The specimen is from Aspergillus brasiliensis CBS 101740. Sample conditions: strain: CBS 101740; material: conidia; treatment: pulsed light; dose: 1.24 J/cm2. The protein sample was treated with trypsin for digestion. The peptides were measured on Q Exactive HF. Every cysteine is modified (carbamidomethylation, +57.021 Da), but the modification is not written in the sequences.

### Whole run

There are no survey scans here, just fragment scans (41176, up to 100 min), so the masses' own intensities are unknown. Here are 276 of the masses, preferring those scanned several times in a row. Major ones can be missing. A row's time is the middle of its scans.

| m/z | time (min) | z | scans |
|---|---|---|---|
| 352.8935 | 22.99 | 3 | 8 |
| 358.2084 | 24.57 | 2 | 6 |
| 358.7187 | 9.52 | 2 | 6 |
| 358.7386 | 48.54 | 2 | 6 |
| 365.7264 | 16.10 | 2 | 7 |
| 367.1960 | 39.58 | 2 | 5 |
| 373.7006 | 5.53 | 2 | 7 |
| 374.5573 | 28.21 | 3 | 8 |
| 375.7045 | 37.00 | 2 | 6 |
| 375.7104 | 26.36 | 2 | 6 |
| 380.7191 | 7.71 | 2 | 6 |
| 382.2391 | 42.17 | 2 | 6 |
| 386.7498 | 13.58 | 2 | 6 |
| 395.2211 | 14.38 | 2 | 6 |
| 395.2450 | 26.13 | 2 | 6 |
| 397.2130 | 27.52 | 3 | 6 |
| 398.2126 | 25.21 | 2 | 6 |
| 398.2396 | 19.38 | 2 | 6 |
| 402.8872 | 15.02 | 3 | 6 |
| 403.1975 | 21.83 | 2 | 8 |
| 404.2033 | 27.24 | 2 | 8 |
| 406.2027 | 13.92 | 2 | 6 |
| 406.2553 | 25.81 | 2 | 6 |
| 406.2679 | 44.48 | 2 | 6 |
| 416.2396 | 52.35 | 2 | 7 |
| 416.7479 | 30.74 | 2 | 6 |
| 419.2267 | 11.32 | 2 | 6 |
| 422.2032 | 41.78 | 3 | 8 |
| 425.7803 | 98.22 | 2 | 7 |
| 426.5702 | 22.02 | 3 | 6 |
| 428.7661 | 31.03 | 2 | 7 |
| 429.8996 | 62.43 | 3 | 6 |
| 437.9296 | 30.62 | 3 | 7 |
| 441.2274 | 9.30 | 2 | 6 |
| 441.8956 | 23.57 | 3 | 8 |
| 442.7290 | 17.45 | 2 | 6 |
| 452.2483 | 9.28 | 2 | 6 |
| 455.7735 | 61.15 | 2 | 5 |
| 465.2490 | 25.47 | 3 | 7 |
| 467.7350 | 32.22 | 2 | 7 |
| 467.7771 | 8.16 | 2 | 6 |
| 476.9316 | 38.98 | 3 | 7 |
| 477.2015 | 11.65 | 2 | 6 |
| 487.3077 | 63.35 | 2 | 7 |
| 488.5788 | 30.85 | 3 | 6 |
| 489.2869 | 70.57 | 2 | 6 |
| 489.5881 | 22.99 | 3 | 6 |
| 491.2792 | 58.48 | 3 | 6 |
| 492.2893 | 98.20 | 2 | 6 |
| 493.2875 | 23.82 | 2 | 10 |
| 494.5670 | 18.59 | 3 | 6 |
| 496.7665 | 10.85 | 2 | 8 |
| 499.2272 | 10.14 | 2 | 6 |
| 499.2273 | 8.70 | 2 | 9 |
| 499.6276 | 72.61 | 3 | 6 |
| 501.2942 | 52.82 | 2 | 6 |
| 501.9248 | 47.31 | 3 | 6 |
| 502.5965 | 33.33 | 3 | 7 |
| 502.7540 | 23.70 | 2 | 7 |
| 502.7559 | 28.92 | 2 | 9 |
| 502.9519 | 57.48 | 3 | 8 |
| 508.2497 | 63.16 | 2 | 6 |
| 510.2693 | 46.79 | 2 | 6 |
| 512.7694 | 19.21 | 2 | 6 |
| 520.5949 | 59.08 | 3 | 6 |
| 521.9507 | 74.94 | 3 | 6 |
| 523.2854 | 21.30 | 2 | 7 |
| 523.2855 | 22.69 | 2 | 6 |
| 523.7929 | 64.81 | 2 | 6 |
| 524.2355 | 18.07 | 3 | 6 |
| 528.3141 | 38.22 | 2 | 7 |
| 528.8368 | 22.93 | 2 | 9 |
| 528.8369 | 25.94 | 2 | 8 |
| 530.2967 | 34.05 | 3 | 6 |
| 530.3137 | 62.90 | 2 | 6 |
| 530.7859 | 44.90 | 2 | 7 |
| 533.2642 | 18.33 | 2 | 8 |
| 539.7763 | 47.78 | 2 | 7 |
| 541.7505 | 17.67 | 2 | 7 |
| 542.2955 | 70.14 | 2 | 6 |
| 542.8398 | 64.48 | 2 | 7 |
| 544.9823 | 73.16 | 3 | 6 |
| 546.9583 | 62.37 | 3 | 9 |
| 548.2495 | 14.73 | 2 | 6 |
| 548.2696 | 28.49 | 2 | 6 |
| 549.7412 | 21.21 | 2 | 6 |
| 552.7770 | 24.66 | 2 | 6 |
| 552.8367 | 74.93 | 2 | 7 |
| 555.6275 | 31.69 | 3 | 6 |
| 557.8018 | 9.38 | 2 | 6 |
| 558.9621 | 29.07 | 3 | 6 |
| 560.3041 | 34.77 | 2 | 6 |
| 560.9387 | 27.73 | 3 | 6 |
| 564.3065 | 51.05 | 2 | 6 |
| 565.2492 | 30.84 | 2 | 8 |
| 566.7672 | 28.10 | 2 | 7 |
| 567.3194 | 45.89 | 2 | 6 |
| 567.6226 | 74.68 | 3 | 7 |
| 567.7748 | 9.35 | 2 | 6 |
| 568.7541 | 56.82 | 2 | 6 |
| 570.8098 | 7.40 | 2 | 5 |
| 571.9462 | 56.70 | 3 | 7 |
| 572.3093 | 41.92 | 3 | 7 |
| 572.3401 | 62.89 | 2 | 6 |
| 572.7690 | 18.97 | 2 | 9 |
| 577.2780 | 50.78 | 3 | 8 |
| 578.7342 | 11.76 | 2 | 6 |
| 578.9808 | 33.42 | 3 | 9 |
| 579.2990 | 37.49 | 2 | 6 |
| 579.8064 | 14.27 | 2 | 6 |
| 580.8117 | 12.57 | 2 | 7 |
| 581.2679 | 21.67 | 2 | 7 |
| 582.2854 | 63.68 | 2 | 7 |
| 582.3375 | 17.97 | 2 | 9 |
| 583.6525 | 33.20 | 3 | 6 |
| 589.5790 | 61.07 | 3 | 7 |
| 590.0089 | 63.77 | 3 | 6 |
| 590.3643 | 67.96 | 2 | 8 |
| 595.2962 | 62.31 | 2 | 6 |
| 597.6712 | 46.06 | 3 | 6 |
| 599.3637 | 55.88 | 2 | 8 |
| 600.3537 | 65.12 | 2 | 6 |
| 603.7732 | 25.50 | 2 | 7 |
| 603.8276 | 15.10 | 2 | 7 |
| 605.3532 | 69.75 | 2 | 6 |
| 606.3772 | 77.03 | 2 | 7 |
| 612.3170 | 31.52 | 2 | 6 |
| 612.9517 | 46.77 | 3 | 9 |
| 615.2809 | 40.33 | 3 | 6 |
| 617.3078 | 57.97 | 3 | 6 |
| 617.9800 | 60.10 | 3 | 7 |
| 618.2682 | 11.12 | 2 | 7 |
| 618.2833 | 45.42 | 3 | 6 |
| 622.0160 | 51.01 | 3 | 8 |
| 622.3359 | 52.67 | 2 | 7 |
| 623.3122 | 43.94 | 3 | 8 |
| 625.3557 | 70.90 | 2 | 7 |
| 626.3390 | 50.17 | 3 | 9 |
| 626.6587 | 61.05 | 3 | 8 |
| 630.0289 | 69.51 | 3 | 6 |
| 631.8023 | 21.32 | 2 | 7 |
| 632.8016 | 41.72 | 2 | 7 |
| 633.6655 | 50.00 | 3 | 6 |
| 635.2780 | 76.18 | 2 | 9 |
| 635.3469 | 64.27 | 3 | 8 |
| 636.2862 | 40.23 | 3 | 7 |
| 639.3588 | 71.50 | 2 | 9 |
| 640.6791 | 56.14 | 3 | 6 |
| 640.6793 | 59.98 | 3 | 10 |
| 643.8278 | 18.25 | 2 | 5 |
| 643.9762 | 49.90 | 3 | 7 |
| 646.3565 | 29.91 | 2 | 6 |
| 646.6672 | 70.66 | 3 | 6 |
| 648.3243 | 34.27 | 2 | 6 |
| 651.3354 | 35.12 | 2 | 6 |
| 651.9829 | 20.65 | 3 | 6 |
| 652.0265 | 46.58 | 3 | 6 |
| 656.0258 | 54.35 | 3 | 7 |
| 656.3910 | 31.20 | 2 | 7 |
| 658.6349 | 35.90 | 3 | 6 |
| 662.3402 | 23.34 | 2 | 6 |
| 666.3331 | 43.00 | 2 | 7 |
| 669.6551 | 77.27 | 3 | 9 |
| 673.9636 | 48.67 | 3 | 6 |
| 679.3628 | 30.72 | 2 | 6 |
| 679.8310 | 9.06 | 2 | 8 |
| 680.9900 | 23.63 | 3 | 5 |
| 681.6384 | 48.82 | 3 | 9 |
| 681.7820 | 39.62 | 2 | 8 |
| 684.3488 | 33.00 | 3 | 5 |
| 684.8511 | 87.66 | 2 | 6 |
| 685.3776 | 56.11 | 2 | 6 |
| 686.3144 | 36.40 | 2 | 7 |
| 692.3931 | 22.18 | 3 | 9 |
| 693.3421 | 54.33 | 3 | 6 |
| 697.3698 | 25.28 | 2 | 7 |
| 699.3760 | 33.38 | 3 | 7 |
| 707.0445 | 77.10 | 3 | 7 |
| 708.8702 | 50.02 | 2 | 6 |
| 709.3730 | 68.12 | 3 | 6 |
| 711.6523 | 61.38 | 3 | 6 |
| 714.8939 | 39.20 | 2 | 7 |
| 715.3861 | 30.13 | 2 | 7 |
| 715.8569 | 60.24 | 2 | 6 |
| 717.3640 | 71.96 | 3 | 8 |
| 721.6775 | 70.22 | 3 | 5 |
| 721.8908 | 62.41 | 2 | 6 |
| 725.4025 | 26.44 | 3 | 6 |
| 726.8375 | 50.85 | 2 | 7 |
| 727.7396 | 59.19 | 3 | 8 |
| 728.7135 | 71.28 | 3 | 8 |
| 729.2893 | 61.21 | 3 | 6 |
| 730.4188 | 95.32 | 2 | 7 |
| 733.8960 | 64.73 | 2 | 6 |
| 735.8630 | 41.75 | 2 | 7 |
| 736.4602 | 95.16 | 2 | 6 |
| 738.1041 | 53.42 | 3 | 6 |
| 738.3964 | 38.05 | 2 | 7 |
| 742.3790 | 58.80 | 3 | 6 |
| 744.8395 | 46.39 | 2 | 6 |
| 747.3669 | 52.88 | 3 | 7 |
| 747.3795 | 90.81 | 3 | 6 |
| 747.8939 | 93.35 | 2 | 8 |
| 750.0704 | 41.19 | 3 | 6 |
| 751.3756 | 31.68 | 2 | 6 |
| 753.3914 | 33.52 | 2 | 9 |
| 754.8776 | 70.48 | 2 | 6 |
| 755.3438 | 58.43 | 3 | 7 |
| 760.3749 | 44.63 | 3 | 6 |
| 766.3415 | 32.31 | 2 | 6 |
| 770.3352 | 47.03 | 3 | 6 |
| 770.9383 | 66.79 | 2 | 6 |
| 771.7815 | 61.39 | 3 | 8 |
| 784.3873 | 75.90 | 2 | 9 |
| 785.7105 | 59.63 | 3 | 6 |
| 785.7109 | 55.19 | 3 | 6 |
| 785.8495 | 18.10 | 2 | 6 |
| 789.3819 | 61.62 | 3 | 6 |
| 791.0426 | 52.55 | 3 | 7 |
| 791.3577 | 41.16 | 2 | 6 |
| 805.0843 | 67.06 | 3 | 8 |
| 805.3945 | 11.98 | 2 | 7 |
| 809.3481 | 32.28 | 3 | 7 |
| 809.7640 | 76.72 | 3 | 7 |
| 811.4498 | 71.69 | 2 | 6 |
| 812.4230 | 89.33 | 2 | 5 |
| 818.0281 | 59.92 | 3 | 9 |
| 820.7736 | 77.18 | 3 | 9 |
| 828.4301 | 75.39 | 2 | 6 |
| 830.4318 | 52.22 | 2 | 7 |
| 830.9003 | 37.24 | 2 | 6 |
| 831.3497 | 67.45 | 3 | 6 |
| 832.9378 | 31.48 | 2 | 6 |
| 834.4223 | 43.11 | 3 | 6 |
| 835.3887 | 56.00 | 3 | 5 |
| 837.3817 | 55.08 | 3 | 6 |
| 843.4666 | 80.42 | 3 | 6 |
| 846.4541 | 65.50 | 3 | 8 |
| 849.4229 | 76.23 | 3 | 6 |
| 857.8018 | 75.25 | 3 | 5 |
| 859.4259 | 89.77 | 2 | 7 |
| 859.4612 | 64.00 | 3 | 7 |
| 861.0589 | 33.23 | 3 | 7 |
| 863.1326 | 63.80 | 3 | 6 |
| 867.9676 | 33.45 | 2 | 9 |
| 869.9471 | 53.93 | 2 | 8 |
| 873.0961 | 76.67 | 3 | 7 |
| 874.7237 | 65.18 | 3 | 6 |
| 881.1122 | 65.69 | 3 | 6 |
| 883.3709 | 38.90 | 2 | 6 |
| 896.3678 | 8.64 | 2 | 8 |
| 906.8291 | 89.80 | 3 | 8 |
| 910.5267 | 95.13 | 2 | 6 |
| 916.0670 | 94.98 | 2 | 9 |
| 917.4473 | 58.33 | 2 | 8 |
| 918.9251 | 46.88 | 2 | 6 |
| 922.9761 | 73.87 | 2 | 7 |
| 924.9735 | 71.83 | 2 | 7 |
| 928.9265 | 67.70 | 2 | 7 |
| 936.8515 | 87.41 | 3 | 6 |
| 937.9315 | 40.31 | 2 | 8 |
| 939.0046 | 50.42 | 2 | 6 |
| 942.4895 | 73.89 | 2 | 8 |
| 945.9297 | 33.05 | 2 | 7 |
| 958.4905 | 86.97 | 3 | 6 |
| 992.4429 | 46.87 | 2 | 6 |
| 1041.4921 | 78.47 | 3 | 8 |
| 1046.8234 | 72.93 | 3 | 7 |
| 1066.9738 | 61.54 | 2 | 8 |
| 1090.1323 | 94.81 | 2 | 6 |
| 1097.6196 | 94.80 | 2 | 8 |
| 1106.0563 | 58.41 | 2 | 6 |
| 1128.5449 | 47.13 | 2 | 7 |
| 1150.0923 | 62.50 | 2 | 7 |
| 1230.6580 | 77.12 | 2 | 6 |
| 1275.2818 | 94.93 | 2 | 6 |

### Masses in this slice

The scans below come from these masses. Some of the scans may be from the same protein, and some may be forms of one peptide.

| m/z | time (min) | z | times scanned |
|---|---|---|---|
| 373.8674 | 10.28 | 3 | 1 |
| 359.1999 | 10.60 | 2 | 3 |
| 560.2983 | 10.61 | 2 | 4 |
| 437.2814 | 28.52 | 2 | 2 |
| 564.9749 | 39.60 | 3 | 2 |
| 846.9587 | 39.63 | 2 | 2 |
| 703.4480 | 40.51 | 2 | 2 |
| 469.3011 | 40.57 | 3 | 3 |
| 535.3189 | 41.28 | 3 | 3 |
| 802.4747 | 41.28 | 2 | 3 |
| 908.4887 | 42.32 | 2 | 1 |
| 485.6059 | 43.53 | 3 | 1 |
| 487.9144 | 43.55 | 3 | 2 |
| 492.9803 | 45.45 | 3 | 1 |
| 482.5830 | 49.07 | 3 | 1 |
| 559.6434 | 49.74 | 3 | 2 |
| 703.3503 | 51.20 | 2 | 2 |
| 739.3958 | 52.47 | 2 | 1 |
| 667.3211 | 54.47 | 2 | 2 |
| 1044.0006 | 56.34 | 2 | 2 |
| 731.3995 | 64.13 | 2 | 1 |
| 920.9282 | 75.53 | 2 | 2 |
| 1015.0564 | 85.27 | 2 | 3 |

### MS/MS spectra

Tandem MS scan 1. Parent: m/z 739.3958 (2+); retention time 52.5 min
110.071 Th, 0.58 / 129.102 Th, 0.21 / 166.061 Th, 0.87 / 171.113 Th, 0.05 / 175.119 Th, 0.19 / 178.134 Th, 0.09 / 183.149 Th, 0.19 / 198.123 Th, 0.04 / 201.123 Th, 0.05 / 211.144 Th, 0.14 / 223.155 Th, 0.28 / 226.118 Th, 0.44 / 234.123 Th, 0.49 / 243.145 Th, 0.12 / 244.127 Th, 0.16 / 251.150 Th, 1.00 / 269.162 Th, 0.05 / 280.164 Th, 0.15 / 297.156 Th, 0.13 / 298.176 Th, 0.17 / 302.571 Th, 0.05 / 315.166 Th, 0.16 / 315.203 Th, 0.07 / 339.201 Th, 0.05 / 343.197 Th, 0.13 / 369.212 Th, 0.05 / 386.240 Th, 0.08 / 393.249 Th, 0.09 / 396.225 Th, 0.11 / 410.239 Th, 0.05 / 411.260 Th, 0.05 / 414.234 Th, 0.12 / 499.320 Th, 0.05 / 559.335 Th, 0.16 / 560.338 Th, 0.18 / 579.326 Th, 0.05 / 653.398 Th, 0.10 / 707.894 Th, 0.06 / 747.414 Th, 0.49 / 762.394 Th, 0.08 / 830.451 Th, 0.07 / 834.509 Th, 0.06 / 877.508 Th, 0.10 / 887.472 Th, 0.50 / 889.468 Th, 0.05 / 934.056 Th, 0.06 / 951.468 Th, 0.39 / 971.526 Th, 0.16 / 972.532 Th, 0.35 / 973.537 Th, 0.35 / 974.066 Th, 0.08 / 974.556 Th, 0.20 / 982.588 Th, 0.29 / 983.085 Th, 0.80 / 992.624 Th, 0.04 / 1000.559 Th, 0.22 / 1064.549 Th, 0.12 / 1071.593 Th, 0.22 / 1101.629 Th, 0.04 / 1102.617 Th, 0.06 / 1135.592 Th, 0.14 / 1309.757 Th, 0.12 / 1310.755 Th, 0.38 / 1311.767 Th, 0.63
Match: GSVVAIGM[Oxidation]PAGAYLR (confidence 0.99)
From: alcohol dehydrogenase (ASPBRDRAFT_58052, A0A1L9UAX2)
Fragment assignments:
* 175.119 = y1
* 226.118 = b3-18
* 244.127 = b3
* 315.203 = a4
* 343.197 = b4
* 386.240 = a5
* 396.225 = b5-18
* 414.234 = b5
* 579.326 = y5
* 747.414 = y7
* 830.451 = y8-64
* 887.472 = y9-64
* 951.468 = y9
* 1000.559 = y10-64
* 1064.549 = y10
* 1071.593 = y11-64
* 1135.592 = y11

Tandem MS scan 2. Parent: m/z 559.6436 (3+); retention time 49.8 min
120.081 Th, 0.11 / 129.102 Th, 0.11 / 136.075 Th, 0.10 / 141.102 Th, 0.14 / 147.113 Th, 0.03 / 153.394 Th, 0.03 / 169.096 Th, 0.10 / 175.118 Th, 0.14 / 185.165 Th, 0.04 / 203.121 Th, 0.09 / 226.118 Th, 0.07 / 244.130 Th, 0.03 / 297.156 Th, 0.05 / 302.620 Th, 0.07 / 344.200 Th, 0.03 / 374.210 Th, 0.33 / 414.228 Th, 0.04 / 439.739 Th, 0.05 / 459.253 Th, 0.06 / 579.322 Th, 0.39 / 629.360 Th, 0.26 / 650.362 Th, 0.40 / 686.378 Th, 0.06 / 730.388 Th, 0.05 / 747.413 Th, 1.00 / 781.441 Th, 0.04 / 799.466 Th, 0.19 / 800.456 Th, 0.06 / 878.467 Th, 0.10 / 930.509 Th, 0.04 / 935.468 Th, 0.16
Relative to scan 1, this peptide measures about 199.13 Da heavier. Shared peaks include that scan's y1, y5 and y7.
Match: SKGSVVAIGMPAGAYLR (confidence 0.98)
From: alcohol dehydrogenase (ASPBRDRAFT_58052, A0A1L9UAX2)
Fragment assignments:
* 136.075 = imm Y
* 141.102 = PA-28 internal
* 169.096 = PA internal
* 175.118 = y1
* 226.118 = PAG internal
* 244.130 = GSV internal
* 297.156 = PAGA internal
* 374.210 = y7^2+
* 459.253 = b5
* 579.322 = y5
* 629.360 = b7
* 650.362 = y6
* 730.388 = y7-17
* 747.413 = y7
* 799.466 = b9
* 878.467 = y8
* 930.509 = b10
* 935.468 = y9

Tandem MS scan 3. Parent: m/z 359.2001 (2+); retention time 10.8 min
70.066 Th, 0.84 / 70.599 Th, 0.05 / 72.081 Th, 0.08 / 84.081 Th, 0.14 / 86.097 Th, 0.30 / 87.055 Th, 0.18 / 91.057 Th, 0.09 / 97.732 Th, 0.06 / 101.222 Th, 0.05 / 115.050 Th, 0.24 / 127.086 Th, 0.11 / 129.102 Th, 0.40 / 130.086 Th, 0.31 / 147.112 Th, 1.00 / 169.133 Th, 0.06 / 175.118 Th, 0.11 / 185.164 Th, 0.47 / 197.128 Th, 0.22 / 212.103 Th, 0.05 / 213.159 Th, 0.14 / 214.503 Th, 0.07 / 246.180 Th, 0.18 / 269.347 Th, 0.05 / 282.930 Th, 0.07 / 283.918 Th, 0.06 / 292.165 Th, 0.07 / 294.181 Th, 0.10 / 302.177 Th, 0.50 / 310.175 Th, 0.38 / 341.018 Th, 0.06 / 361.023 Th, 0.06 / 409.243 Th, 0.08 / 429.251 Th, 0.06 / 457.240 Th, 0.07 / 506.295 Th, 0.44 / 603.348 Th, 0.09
Match: GGPPVYK (confidence 0.99)
From: alcohol dehydrogenase (ASPBRDRAFT_58052, A0A1L9UAX2)
Fragment assignments:
* 70.066 = imm P
* 72.081 = imm V
* 84.081 = imm K-17
* 87.055 = a2
* 115.050 = b2
* 129.102 = y1-18
* 130.086 = y1-17
* 147.112 = y1
* 169.133 = PV-28 internal
* 197.128 = PV internal
* 212.103 = b3
* 292.165 = y2-18
* 294.181 = PPV internal
* 302.177 = y5^2+
* 310.175 = y2
* 409.243 = y3
* 457.240 = PPVY internal
* 506.295 = y4
* 603.348 = y5

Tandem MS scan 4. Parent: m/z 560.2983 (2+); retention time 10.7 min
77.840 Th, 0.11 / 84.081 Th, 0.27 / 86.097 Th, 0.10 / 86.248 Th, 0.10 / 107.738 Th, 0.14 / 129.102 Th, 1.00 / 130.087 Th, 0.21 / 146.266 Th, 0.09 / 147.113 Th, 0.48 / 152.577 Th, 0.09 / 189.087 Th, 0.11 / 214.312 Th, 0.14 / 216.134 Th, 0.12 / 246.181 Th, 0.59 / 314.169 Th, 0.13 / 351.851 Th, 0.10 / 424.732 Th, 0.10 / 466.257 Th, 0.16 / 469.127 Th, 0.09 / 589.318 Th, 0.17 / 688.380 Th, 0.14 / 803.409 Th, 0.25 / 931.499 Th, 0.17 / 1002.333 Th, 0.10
Match: TSKDVVEDVK (confidence 0.99)
From: alcohol dehydrogenase (ASPBRDRAFT_58052, A0A1L9UAX2)
Fragment assignments:
* 84.081 = imm K-17
* 129.102 = y1-18
* 130.087 = y1-17
* 147.113 = y1
* 189.087 = b2
* 216.134 = SK internal
* 246.181 = y2
* 314.169 = DVV internal
* 466.257 = y8^2+
* 589.318 = y5
* 688.380 = y6
* 803.409 = y7
* 931.499 = y8

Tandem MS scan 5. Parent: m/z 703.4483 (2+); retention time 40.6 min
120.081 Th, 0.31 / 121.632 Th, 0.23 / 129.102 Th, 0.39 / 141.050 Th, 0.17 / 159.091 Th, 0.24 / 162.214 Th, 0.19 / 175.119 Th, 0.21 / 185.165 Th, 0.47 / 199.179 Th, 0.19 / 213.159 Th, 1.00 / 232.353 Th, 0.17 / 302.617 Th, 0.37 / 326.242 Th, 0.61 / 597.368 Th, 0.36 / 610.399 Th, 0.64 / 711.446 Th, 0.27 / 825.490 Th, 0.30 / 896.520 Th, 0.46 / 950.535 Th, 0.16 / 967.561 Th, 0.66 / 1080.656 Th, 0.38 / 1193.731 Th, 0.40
Match: LVIIAANTPPLRK (confidence 0.99)
From: Ribosomal protein eL8/eL30/eS12/Gadd45 domain-containing protein (ASPBRDRAFT_186548, A0A1L9U6N6)
Fragment assignments:
* 129.102 = y1-18
* 185.165 = a2
* 213.159 = b2
* 326.242 = b3
* 597.368 = y11^2+
* 610.399 = y5
* 711.446 = y6
* 825.490 = y7
* 896.520 = y8
* 950.535 = y9-17
* 967.561 = y9
* 1080.656 = y10
* 1193.731 = y11

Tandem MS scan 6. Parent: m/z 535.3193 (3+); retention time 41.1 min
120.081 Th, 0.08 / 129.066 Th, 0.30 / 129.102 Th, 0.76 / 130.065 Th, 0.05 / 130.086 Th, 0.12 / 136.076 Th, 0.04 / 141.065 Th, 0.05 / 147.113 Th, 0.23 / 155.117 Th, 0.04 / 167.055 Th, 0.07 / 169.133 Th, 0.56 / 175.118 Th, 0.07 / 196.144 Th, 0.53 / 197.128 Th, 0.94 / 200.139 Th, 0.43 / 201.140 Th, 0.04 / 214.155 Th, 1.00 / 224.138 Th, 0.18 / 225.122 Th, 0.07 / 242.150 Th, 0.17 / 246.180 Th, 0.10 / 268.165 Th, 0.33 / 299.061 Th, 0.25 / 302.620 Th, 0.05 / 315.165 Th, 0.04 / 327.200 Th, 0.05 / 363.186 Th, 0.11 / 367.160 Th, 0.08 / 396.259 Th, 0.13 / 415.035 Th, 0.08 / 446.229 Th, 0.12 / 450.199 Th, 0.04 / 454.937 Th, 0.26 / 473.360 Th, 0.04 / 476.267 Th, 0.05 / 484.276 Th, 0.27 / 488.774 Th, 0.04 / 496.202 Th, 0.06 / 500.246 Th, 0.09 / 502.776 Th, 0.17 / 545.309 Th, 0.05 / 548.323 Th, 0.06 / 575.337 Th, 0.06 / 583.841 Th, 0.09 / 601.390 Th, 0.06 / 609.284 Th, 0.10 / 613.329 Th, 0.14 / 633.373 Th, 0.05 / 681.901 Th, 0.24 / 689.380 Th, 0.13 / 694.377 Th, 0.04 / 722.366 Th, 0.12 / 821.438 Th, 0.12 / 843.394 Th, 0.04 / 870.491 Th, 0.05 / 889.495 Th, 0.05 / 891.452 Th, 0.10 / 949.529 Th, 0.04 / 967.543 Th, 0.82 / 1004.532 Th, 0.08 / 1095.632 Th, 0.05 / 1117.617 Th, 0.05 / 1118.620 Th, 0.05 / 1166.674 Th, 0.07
Match: QIPVAKPGPDEILVK (confidence 0.99)
From: alcohol dehydrogenase (ASPBRDRAFT_58052, A0A1L9UAX2)
Fragment assignments:
* 129.102 = y1-18
* 130.086 = y1-17
* 147.113 = y1
* 214.155 = a2
* 224.138 = b2-18
* 225.122 = b2-17
* 242.150 = b2
* 246.180 = y2
* 268.165 = PVA internal
* 367.160 = PGPD internal
* 396.259 = PVAK internal
* 454.937 = y13^3+
* 484.276 = y9^2+
* 496.202 = PGPDE internal
* 548.323 = y10^2+
* 583.841 = y11^2+
* 601.390 = y5
* 609.284 = PGPDEI internal
* 633.373 = y12^2+
* 681.901 = y13^2+
* 870.491 = y8
* 949.529 = y9-18
* 967.543 = y9
* 1095.632 = y10
* 1166.674 = y11

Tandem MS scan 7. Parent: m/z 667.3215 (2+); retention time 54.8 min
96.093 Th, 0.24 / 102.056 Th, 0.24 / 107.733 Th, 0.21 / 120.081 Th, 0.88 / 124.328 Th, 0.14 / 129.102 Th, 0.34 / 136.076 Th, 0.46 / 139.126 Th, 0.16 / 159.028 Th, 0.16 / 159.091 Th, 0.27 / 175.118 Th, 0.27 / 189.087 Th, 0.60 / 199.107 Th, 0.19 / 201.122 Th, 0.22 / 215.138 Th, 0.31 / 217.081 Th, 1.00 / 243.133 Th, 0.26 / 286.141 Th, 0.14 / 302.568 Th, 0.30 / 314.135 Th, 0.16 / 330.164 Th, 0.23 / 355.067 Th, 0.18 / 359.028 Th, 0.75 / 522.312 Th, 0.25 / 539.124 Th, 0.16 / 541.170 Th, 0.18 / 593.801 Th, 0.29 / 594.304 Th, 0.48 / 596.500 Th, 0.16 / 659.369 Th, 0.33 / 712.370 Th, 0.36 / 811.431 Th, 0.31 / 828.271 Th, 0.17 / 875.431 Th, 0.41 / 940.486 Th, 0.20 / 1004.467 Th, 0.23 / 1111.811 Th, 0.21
Match: SELEYYAM[Oxidation]LAK (confidence 0.90)
From: Ribosomal protein eL8/eL30/eS12/Gadd45 domain-containing protein (ASPBRDRAFT_186548, A0A1L9U6N6)
Fragment assignments:
* 102.056 = imm E
* 129.102 = y1-18
* 136.076 = imm Y
* 189.087 = a2
* 201.122 = y2-17
* 217.081 = b2
* 330.164 = b3
* 712.370 = y6
* 811.431 = y7-64
* 875.431 = y7
* 1004.467 = y8

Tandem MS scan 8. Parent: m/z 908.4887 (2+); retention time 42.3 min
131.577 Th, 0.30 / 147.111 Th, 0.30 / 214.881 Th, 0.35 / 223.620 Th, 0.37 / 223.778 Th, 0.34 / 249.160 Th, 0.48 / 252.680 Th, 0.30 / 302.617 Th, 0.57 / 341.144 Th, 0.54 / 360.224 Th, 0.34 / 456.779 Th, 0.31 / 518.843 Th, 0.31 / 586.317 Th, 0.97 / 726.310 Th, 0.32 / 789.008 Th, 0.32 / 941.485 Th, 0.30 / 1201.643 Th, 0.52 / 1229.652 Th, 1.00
Match: YIQSEERLPIPENVK via the M+1 peak (confidence 0.60)
From: Large ribosomal subunit protein uL6 alpha-beta domain-containing protein (ASPBRDRAFT_41871, A0A1L9UQW2), if the peptide is right
Fragment assignments:
* 147.111 = y1
* 249.160 = a2
* 341.144 = PEN internal
* 360.224 = y3
* 586.317 = y5
* 1229.652 = b10

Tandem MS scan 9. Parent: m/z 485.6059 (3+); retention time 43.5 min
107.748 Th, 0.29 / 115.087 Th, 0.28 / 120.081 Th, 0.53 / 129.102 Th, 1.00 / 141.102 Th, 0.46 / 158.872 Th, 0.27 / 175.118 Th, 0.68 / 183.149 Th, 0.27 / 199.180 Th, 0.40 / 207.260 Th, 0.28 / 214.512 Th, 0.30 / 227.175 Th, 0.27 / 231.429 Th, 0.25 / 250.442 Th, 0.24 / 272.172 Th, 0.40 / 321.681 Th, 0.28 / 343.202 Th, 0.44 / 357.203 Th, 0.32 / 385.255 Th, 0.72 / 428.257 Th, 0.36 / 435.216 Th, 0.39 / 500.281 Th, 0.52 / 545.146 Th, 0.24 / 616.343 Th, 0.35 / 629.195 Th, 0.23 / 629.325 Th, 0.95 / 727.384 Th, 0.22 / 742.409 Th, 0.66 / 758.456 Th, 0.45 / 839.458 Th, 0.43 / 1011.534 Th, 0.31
Match: APFKTAPLEDLPR (confidence 0.99)
From: alcohol dehydrogenase (ASPBRDRAFT_58052, A0A1L9UAX2)
Fragment assignments:
* 120.081 = imm F
* 141.102 = a2
* 175.118 = y1
* 272.172 = y2
* 357.203 = b7^2+
* 385.255 = y3
* 500.281 = y4
* 616.343 = b6
* 629.325 = y5
* 742.409 = y6
* 839.458 = y7

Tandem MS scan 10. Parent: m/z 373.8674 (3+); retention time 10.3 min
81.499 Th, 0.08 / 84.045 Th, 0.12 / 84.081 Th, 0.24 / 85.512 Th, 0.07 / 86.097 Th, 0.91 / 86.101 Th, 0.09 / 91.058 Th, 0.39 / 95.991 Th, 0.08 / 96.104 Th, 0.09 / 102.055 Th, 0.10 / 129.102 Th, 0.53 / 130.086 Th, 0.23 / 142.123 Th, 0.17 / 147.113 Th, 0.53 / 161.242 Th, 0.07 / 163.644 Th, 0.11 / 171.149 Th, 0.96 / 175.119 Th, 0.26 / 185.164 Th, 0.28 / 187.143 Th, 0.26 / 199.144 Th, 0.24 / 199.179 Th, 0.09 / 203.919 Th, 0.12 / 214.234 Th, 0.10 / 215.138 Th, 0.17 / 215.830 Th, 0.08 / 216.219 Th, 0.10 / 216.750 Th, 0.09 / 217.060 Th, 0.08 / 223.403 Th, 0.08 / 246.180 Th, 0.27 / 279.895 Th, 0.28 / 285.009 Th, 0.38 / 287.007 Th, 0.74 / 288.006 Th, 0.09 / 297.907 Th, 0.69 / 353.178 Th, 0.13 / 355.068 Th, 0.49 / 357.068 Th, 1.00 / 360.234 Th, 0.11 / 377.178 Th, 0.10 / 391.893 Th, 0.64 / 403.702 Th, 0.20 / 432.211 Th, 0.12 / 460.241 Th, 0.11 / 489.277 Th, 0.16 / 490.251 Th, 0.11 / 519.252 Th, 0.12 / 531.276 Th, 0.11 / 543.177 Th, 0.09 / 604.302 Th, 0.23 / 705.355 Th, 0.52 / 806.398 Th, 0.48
Match: TSKDVVEDVK (confidence 0.90)
From: alcohol dehydrogenase (ASPBRDRAFT_58052, A0A1L9UAX2)
Fragment assignments:
* 84.045 = imm E-18
* 84.081 = imm K-17
* 102.055 = imm E
* 129.102 = y1-18
* 130.086 = y1-17
* 147.113 = y1
* 246.180 = y2
* 432.211 = b4
* 490.251 = y4
* 531.276 = b5
Likely interfering peptide: VVITTDEGKR, charge 3, m/z 373.21; its peaks: y1 175.119, b2 199.144, y3 360.234, y4 489.277, y5 604.302, y6 705.355, y7 806.398

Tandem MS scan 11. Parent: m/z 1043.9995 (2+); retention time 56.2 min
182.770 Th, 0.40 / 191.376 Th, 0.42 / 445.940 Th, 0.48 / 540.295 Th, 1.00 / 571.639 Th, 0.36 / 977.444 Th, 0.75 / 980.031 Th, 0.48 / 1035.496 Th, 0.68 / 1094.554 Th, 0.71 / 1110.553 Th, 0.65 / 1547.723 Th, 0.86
Match: GSYVGNRQDGVEAVDFFAR (confidence 0.60)
From: alcohol dehydrogenase (ASPBRDRAFT_58052, A0A1L9UAX2), if the peptide is right
Fragment assignments:
* 540.295 = y4
* 977.444 = b9
* 1035.496 = parent-17^2+
* 1110.553 = y10
* 1547.723 = b15

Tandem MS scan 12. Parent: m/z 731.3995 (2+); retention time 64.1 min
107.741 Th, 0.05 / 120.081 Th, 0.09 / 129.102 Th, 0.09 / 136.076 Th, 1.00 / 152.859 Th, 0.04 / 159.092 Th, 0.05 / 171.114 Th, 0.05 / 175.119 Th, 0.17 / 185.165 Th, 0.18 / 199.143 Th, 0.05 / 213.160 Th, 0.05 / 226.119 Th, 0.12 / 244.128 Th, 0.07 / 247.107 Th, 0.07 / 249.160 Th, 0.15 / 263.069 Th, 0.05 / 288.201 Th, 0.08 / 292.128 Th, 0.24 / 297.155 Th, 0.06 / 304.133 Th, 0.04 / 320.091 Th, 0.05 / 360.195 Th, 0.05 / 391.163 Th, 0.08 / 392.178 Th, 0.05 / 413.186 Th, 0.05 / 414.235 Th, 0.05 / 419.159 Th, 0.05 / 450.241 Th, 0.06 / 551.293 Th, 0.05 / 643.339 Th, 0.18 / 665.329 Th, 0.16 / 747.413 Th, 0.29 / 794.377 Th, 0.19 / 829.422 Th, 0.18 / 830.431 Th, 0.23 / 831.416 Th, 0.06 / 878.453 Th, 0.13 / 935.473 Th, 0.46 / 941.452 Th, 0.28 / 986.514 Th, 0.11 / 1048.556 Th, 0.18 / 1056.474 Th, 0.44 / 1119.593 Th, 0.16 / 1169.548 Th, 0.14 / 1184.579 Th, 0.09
Relative to scan 1, this peptide measures about 15.99 Da lighter. Recurring here: scan 1's b3, b5, y1 and y7. Shifted by that mass: scan 1's y9 to 935.473, y10 to 1048.556, y11 to 1119.593.
Match: GSVVAIGMPAGAYLR (confidence 0.99)
From: alcohol dehydrogenase (ASPBRDRAFT_58052, A0A1L9UAX2)
Fragment assignments:
* 136.076 = imm Y
* 171.114 = VA internal
* 175.119 = y1
* 199.143 = VV internal
* 226.119 = b3-18
* 244.128 = b3
* 288.201 = y2
* 292.128 = GAY internal
* 297.155 = PAGA internal
* 414.235 = b5
* 747.413 = y7
* 878.453 = y8
* 935.473 = y9
* 1048.556 = y10
* 1119.593 = y11

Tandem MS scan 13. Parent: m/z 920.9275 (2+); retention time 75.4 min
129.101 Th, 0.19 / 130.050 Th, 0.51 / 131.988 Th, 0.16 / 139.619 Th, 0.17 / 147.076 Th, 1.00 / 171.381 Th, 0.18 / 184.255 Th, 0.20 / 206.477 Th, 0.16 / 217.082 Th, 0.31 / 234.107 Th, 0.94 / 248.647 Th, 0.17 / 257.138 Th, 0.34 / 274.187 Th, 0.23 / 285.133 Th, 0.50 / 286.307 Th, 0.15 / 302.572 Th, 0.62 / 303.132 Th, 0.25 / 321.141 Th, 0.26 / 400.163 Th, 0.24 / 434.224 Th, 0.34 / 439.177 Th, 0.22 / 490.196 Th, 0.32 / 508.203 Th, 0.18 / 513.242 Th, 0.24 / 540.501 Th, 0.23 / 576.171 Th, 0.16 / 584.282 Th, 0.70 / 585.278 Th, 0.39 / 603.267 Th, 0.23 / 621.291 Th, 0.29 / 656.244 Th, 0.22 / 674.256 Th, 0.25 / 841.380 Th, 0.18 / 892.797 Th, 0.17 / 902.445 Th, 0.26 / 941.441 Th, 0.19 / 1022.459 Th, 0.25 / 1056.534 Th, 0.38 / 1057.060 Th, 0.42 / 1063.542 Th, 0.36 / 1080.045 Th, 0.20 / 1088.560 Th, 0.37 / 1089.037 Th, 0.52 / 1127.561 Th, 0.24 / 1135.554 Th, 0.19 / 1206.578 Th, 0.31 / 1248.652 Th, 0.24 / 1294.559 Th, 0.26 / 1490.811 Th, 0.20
Match: TSTM[Oxidation]AILDAGDSDILSSQ (confidence 0.90)
From: Ribosomal protein eL8/eL30/eS12/Gadd45 domain-containing protein (ASPBRDRAFT_186548, A0A1L9U6N6)
Fragment assignments:
* 130.050 = y1-17
* 147.076 = y1
* 217.082 = y2-17
* 234.107 = y2
* 303.132 = y3-18
* 321.141 = y3
* 434.224 = y4
* 490.196 = b5-18
* 508.203 = b5
* 621.291 = b6
* 1294.559 = b13
Likely interfering peptide: HFDIAPPDELALELAGTKYENM[Oxidation]LR, charge 3, m/z 920.46; its peaks: b2 285.133, b3 400.163, b4 513.242, b5 584.282, y6 841.380, b9 1022.459, b11 1206.578

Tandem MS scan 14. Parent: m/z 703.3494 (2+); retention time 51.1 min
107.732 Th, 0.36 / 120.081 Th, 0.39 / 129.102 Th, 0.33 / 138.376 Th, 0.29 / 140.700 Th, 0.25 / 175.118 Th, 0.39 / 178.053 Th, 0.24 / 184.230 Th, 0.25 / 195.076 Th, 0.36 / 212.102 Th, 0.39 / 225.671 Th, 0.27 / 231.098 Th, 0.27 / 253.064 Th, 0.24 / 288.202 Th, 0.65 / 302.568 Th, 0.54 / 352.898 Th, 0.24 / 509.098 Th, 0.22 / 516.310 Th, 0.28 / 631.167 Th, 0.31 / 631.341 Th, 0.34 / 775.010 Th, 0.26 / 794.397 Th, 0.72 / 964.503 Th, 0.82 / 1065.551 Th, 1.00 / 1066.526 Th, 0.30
Match: NPETGLYDVEIR (confidence 0.99)
From: Large ribosomal subunit protein uL6 alpha-beta domain-containing protein (ASPBRDRAFT_41871, A0A1L9UQW2)
Fragment assignments:
* 175.118 = y1
* 195.076 = b2-17
* 212.102 = b2
* 231.098 = ET internal
* 288.202 = y2
* 516.310 = y4
* 631.341 = y5
* 794.397 = y6
* 964.503 = y8
* 1065.551 = y9

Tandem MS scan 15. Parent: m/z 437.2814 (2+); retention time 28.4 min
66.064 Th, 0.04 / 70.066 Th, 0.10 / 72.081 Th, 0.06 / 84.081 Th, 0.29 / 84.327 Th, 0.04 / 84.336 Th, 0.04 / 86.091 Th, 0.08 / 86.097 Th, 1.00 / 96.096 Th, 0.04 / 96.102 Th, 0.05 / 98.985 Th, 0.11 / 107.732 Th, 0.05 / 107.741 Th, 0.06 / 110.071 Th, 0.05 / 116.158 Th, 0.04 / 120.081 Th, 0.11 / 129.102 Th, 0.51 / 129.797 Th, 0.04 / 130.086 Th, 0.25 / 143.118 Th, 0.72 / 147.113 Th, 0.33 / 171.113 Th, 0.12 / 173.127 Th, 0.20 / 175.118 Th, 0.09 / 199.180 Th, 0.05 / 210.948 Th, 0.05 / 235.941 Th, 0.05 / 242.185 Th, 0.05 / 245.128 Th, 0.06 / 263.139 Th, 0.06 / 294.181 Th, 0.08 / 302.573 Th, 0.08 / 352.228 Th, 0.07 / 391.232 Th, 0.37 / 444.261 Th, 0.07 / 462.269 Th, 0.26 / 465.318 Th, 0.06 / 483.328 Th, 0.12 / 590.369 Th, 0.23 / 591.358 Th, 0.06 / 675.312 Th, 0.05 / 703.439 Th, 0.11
Match: GLIKAPFK (confidence 0.99)
From: alcohol dehydrogenase (ASPBRDRAFT_58052, A0A1L9UAX2)
Fragment assignments:
* 70.066 = imm P
* 84.081 = imm K-17
* 86.097 = imm L/I
* 120.081 = imm F
* 129.102 = y1-18
* 130.086 = y1-17
* 143.118 = a2
* 147.113 = y1
* 171.113 = b2
* 242.185 = IK internal
* 245.128 = PF internal
* 294.181 = y2
* 352.228 = y6^2+
* 391.232 = y3
* 444.261 = y4-18
* 462.269 = y4
* 465.318 = b5-18
* 483.328 = b5
* 590.369 = y5

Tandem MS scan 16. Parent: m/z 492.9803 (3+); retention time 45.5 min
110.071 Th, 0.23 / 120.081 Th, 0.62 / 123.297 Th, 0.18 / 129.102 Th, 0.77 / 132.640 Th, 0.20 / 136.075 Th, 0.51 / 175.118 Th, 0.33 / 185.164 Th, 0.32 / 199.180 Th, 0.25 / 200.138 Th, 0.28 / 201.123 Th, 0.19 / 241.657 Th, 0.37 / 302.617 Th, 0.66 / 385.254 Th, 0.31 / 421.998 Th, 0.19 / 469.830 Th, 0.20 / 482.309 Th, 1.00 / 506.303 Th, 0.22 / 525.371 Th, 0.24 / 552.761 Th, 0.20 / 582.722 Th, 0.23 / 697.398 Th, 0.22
Match: AKLVIIAANTPPLR (confidence 0.90)
From: Ribosomal protein eL8/eL30/eS12/Gadd45 domain-containing protein (ASPBRDRAFT_186548, A0A1L9U6N6)
Fragment assignments:
* 175.118 = y1
* 200.138 = b2
* 241.657 = y4^2+
* 385.254 = y3
* 482.309 = y4
* 525.371 = b5
* 697.398 = y6

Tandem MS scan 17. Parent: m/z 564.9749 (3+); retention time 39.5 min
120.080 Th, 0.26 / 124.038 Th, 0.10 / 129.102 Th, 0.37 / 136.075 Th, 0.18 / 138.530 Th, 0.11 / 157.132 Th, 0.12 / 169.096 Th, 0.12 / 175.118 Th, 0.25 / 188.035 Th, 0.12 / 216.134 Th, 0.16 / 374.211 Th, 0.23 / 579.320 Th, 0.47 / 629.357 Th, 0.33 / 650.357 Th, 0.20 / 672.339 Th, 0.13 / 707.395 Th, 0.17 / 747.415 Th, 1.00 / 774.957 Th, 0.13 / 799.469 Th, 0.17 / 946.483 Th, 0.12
Compared with scan 2, this peptide measures about 15.99 Da heavier. The peaks in common include scan 2's b7, b9, y1, y5, y6, y7 and y7^2+.
Match: SKGSVVAIGM[Oxidation]PAGAYLR (confidence 0.90)
From: alcohol dehydrogenase (ASPBRDRAFT_58052, A0A1L9UAX2)
Fragment assignments:
* 136.075 = imm Y
* 169.096 = PA internal
* 175.118 = y1
* 216.134 = b2
* 374.211 = y7^2+
* 579.320 = y5
* 629.357 = b7
* 650.357 = y6
* 747.415 = y7
* 799.469 = b9

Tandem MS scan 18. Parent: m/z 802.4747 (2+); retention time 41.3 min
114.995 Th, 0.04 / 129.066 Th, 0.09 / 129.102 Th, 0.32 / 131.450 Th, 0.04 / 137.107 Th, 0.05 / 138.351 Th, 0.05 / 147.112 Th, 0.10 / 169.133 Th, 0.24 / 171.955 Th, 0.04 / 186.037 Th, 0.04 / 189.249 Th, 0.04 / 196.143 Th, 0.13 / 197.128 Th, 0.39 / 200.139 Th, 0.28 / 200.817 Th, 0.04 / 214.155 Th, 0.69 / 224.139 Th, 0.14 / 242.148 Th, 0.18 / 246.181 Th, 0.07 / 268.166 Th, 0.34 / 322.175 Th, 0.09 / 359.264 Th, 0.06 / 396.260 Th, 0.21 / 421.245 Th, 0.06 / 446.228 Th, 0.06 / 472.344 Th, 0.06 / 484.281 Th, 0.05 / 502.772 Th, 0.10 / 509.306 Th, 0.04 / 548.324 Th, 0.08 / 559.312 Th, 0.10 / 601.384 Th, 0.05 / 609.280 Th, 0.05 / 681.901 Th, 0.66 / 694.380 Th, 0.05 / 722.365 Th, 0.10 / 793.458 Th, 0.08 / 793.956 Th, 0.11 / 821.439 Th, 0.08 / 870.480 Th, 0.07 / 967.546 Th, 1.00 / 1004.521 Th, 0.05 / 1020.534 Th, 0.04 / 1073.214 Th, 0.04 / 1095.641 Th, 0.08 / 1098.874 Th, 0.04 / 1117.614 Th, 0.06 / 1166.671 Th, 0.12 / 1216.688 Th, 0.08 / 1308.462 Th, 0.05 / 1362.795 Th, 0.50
The same neutral mass as scan 6, in a different charge state and at about the same time. Recurring here: scan 6's y5, y8, y9, y9^2+, y10, y10^2+, y11 and y13^2+.
Match: QIPVAKPGPDEILVK (confidence 0.99)
From: alcohol dehydrogenase (ASPBRDRAFT_58052, A0A1L9UAX2)
Fragment assignments:
* 129.102 = y1-18
* 147.112 = y1
* 169.133 = PV-28 internal
* 197.128 = PV internal
* 200.139 = AK internal
* 214.155 = a2
* 224.139 = b2-18
* 242.148 = b2
* 246.181 = y2
* 268.166 = PVA internal
* 322.175 = b3-17
* 359.264 = y3
* 396.260 = PVAK internal
* 421.245 = b4-17
* 472.344 = y4
* 484.281 = y9^2+
* 509.306 = b5
* 548.324 = y10^2+
* 601.384 = y5
* 681.901 = y13^2+
* 793.458 = parent-18^2+
* 793.956 = parent-17^2+
* 870.480 = y8
* 967.546 = y9
* 1095.641 = y10
* 1166.671 = y11
* 1362.795 = y13

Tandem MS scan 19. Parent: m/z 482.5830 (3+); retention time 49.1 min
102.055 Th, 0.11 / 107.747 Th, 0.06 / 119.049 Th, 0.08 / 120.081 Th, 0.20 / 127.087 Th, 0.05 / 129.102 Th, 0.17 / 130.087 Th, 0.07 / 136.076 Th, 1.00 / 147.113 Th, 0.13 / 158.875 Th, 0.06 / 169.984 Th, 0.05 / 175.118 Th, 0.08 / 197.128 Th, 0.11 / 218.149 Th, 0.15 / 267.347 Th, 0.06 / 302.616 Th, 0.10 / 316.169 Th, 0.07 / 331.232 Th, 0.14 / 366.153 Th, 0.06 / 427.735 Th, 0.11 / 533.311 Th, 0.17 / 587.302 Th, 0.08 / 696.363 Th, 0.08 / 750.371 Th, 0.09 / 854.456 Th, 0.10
Match: KSELEYYAMLAK (confidence 0.99)
From: Ribosomal protein eL8/eL30/eS12/Gadd45 domain-containing protein (ASPBRDRAFT_186548, A0A1L9U6N6)
Fragment assignments:
* 102.055 = imm E
* 129.102 = y1-18
* 130.087 = y1-17
* 136.076 = imm Y
* 147.113 = y1
* 218.149 = y2
* 316.169 = AML internal
* 331.232 = y3
* 533.311 = y5
* 587.302 = b5
* 750.371 = b6

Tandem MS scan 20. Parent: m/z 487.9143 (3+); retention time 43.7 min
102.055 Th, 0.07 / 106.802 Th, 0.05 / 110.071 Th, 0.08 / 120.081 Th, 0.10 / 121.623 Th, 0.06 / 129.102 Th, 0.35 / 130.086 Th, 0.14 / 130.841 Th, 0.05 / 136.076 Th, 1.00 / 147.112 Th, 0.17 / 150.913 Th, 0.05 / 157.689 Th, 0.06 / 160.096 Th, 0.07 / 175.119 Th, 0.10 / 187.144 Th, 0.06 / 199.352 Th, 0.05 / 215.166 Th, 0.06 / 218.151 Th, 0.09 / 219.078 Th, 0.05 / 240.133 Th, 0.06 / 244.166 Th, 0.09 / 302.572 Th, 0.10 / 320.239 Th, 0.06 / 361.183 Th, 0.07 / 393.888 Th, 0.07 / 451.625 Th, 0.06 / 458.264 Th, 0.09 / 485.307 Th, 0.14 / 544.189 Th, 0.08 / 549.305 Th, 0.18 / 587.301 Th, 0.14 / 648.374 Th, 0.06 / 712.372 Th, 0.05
Against scan 19, this peptide measures about 15.99 Da heavier. Recurring here: that scan's b5, y1 and y2. Shifted by that mass: scan 19's y5 to 549.305.
Match: KSELEYYAM[Oxidation]LAK (confidence 0.99)
From: Ribosomal protein eL8/eL30/eS12/Gadd45 domain-containing protein (ASPBRDRAFT_186548, A0A1L9U6N6)
Fragment assignments:
* 102.055 = imm E
* 129.102 = y1-18
* 130.086 = y1-17
* 136.076 = imm Y
* 147.112 = y1
* 218.151 = y2
* 219.078 = AM[Oxidation] internal
* 458.264 = b4
* 485.307 = y5-64
* 549.305 = y5
* 587.301 = b5
* 648.374 = y6-64
* 712.372 = y6

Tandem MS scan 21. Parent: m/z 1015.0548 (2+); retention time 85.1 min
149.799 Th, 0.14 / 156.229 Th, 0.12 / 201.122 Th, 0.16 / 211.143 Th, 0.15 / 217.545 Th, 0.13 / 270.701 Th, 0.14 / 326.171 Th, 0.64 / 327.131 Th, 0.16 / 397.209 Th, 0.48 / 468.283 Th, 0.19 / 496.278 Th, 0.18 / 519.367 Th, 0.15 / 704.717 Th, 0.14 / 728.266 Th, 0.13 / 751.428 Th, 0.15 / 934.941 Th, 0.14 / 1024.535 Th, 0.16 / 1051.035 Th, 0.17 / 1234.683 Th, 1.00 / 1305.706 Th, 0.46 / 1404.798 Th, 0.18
Match: EVPLDAVAPILCAGITVYK (confidence 0.90)
From: alcohol dehydrogenase (ASPBRDRAFT_58052, A0A1L9UAX2)
Fragment assignments:
* 201.122 = a2
* 211.143 = PL internal
* 326.171 = b3
* 751.428 = y7
* 1024.535 = y9
* 1234.683 = y11
* 1305.706 = y12
* 1404.798 = y13

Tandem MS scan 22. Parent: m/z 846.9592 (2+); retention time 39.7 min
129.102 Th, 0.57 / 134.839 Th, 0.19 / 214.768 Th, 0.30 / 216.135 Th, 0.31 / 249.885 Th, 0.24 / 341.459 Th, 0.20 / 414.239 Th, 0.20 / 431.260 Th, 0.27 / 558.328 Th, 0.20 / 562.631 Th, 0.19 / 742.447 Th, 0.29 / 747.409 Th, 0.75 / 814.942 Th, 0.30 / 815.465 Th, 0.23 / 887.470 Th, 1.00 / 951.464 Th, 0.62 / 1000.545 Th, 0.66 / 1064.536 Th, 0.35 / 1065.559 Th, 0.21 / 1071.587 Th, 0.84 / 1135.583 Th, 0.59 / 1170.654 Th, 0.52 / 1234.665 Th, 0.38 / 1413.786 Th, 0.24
Against scan 1, the neutral mass is about 215.13 Da heavier. Shared peaks include scan 1's y7, y9, y10 and y11. Moved by the same mass: that scan's b4 to 558.328 (b6 here).
Match: SKGSVVAIGM[Oxidation]PAGAYLR (confidence 0.90)
From: alcohol dehydrogenase (ASPBRDRAFT_58052, A0A1L9UAX2)
Fragment assignments:
* 216.135 = b2
* 558.328 = b6
* 742.447 = b8
* 747.409 = y7
* 887.470 = y9-64
* 951.464 = y9
* 1064.536 = y10
* 1071.587 = y11-64
* 1135.583 = y11
* 1170.654 = y12-64
* 1234.665 = y12
* 1413.786 = y15-64

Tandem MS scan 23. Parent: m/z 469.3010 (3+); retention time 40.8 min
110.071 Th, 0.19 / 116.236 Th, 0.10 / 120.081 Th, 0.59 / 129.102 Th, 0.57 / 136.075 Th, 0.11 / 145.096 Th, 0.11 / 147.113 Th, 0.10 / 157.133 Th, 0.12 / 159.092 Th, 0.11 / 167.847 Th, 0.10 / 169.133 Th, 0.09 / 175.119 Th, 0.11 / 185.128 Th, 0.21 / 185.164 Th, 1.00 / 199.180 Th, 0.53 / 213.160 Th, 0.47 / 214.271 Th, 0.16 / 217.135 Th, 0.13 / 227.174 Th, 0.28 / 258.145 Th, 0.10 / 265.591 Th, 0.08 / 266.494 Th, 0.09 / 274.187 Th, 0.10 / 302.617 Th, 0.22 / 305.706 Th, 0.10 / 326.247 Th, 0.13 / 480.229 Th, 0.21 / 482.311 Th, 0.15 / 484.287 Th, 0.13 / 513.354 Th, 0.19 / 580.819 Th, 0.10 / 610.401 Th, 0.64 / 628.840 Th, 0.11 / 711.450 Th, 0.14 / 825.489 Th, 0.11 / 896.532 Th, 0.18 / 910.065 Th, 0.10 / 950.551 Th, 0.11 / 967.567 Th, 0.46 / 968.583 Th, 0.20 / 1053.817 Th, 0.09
The same neutral mass as scan 5, in a different charge state and at about the same time. Shared peaks include scan 5's b2, b3, y5, y6, y7, y8 and y9.
Match: LVIIAANTPPLRK (confidence 0.99)
From: Ribosomal protein eL8/eL30/eS12/Gadd45 domain-containing protein (ASPBRDRAFT_186548, A0A1L9U6N6)
Fragment assignments:
* 129.102 = y1-18
* 147.113 = y1
* 157.133 = IA-28 internal
* 185.128 = IA internal
* 185.164 = a2
* 199.180 = II-28 internal
* 213.160 = b2
* 227.174 = II internal
* 305.706 = y5^2+
* 326.247 = b3
* 484.287 = y9^2+
* 513.354 = y4
* 610.401 = y5
* 711.450 = y6
* 825.489 = y7
* 896.532 = y8
* 950.551 = y9-17
* 967.567 = y9

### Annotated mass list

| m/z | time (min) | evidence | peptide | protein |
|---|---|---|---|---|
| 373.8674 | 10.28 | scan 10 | TSKDVVEDVK | alcohol dehydrogenase (A0A1L9UAX2) |
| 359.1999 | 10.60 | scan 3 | GGPPVYK | alcohol dehydrogenase (A0A1L9UAX2) |
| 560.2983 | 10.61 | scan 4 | TSKDVVEDVK | alcohol dehydrogenase (A0A1L9UAX2) |
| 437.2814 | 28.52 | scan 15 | GLIKAPFK | alcohol dehydrogenase (A0A1L9UAX2) |
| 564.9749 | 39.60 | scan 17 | SKGSVVAIGM[Oxidation]PAGAYLR | alcohol dehydrogenase (A0A1L9UAX2) |
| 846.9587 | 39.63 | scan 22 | SKGSVVAIGM[Oxidation]PAGAYLR | alcohol dehydrogenase (A0A1L9UAX2) |
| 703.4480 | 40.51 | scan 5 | LVIIAANTPPLRK | Ribosomal protein eL8/eL30/eS12/Gadd45 domain-containing protein (A0A1L9U6N6) |
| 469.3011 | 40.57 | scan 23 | LVIIAANTPPLRK | Ribosomal protein eL8/eL30/eS12/Gadd45 domain-containing protein (A0A1L9U6N6) |
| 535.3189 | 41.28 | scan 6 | QIPVAKPGPDEILVK | alcohol dehydrogenase (A0A1L9UAX2) |
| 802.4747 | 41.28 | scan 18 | QIPVAKPGPDEILVK | alcohol dehydrogenase (A0A1L9UAX2) |
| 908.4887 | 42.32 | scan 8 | YIQSEERLPIPENVK via the M+1 peak (uncertain) | Large ribosomal subunit protein uL6 alpha-beta domain-containing protein (A0A1L9UQW2), if the peptide is right |
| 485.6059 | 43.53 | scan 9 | APFKTAPLEDLPR | alcohol dehydrogenase (A0A1L9UAX2) |
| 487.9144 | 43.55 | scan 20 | KSELEYYAM[Oxidation]LAK | Ribosomal protein eL8/eL30/eS12/Gadd45 domain-containing protein (A0A1L9U6N6) |
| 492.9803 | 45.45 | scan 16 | AKLVIIAANTPPLR | Ribosomal protein eL8/eL30/eS12/Gadd45 domain-containing protein (A0A1L9U6N6) |
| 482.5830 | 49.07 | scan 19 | KSELEYYAMLAK | Ribosomal protein eL8/eL30/eS12/Gadd45 domain-containing protein (A0A1L9U6N6) |
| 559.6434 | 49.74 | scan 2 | SKGSVVAIGMPAGAYLR | alcohol dehydrogenase (A0A1L9UAX2) |
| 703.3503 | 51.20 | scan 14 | NPETGLYDVEIR | Large ribosomal subunit protein uL6 alpha-beta domain-containing protein (A0A1L9UQW2) |
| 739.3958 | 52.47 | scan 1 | GSVVAIGM[Oxidation]PAGAYLR | alcohol dehydrogenase (A0A1L9UAX2) |
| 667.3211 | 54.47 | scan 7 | SELEYYAM[Oxidation]LAK | Ribosomal protein eL8/eL30/eS12/Gadd45 domain-containing protein (A0A1L9U6N6) |
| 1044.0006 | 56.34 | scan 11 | GSYVGNRQDGVEAVDFFAR (uncertain) | alcohol dehydrogenase (A0A1L9UAX2), if the peptide is right |
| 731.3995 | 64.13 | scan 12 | GSVVAIGMPAGAYLR | alcohol dehydrogenase (A0A1L9UAX2) |
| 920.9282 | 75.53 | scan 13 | TSTM[Oxidation]AILDAGDSDILSSQ | Ribosomal protein eL8/eL30/eS12/Gadd45 domain-containing protein (A0A1L9U6N6) |
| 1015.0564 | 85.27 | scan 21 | EVPLDAVAPILCAGITVYK | alcohol dehydrogenase (A0A1L9UAX2) |

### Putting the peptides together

- Scans 1, 2, 3, 4, 6, 9, 10, 12, 15, 17, 18, 21 and 22: 8 peptides of alcohol dehydrogenase (ASPBRDRAFT_58052, A0A1L9UAX2). These scans cover residues 16-37, 143-161, 224-233, 264-280 and 314-330 of its 350 residues. Scan 11 may belong here too.
- Scans 5, 7, 13, 16, 19, 20 and 23: 5 peptides of Ribosomal protein eL8/eL30/eS12/Gadd45 domain-containing protein (ASPBRDRAFT_186548, A0A1L9U6N6). These scans cover residues 41-66 and 89-106 of its 106 residues.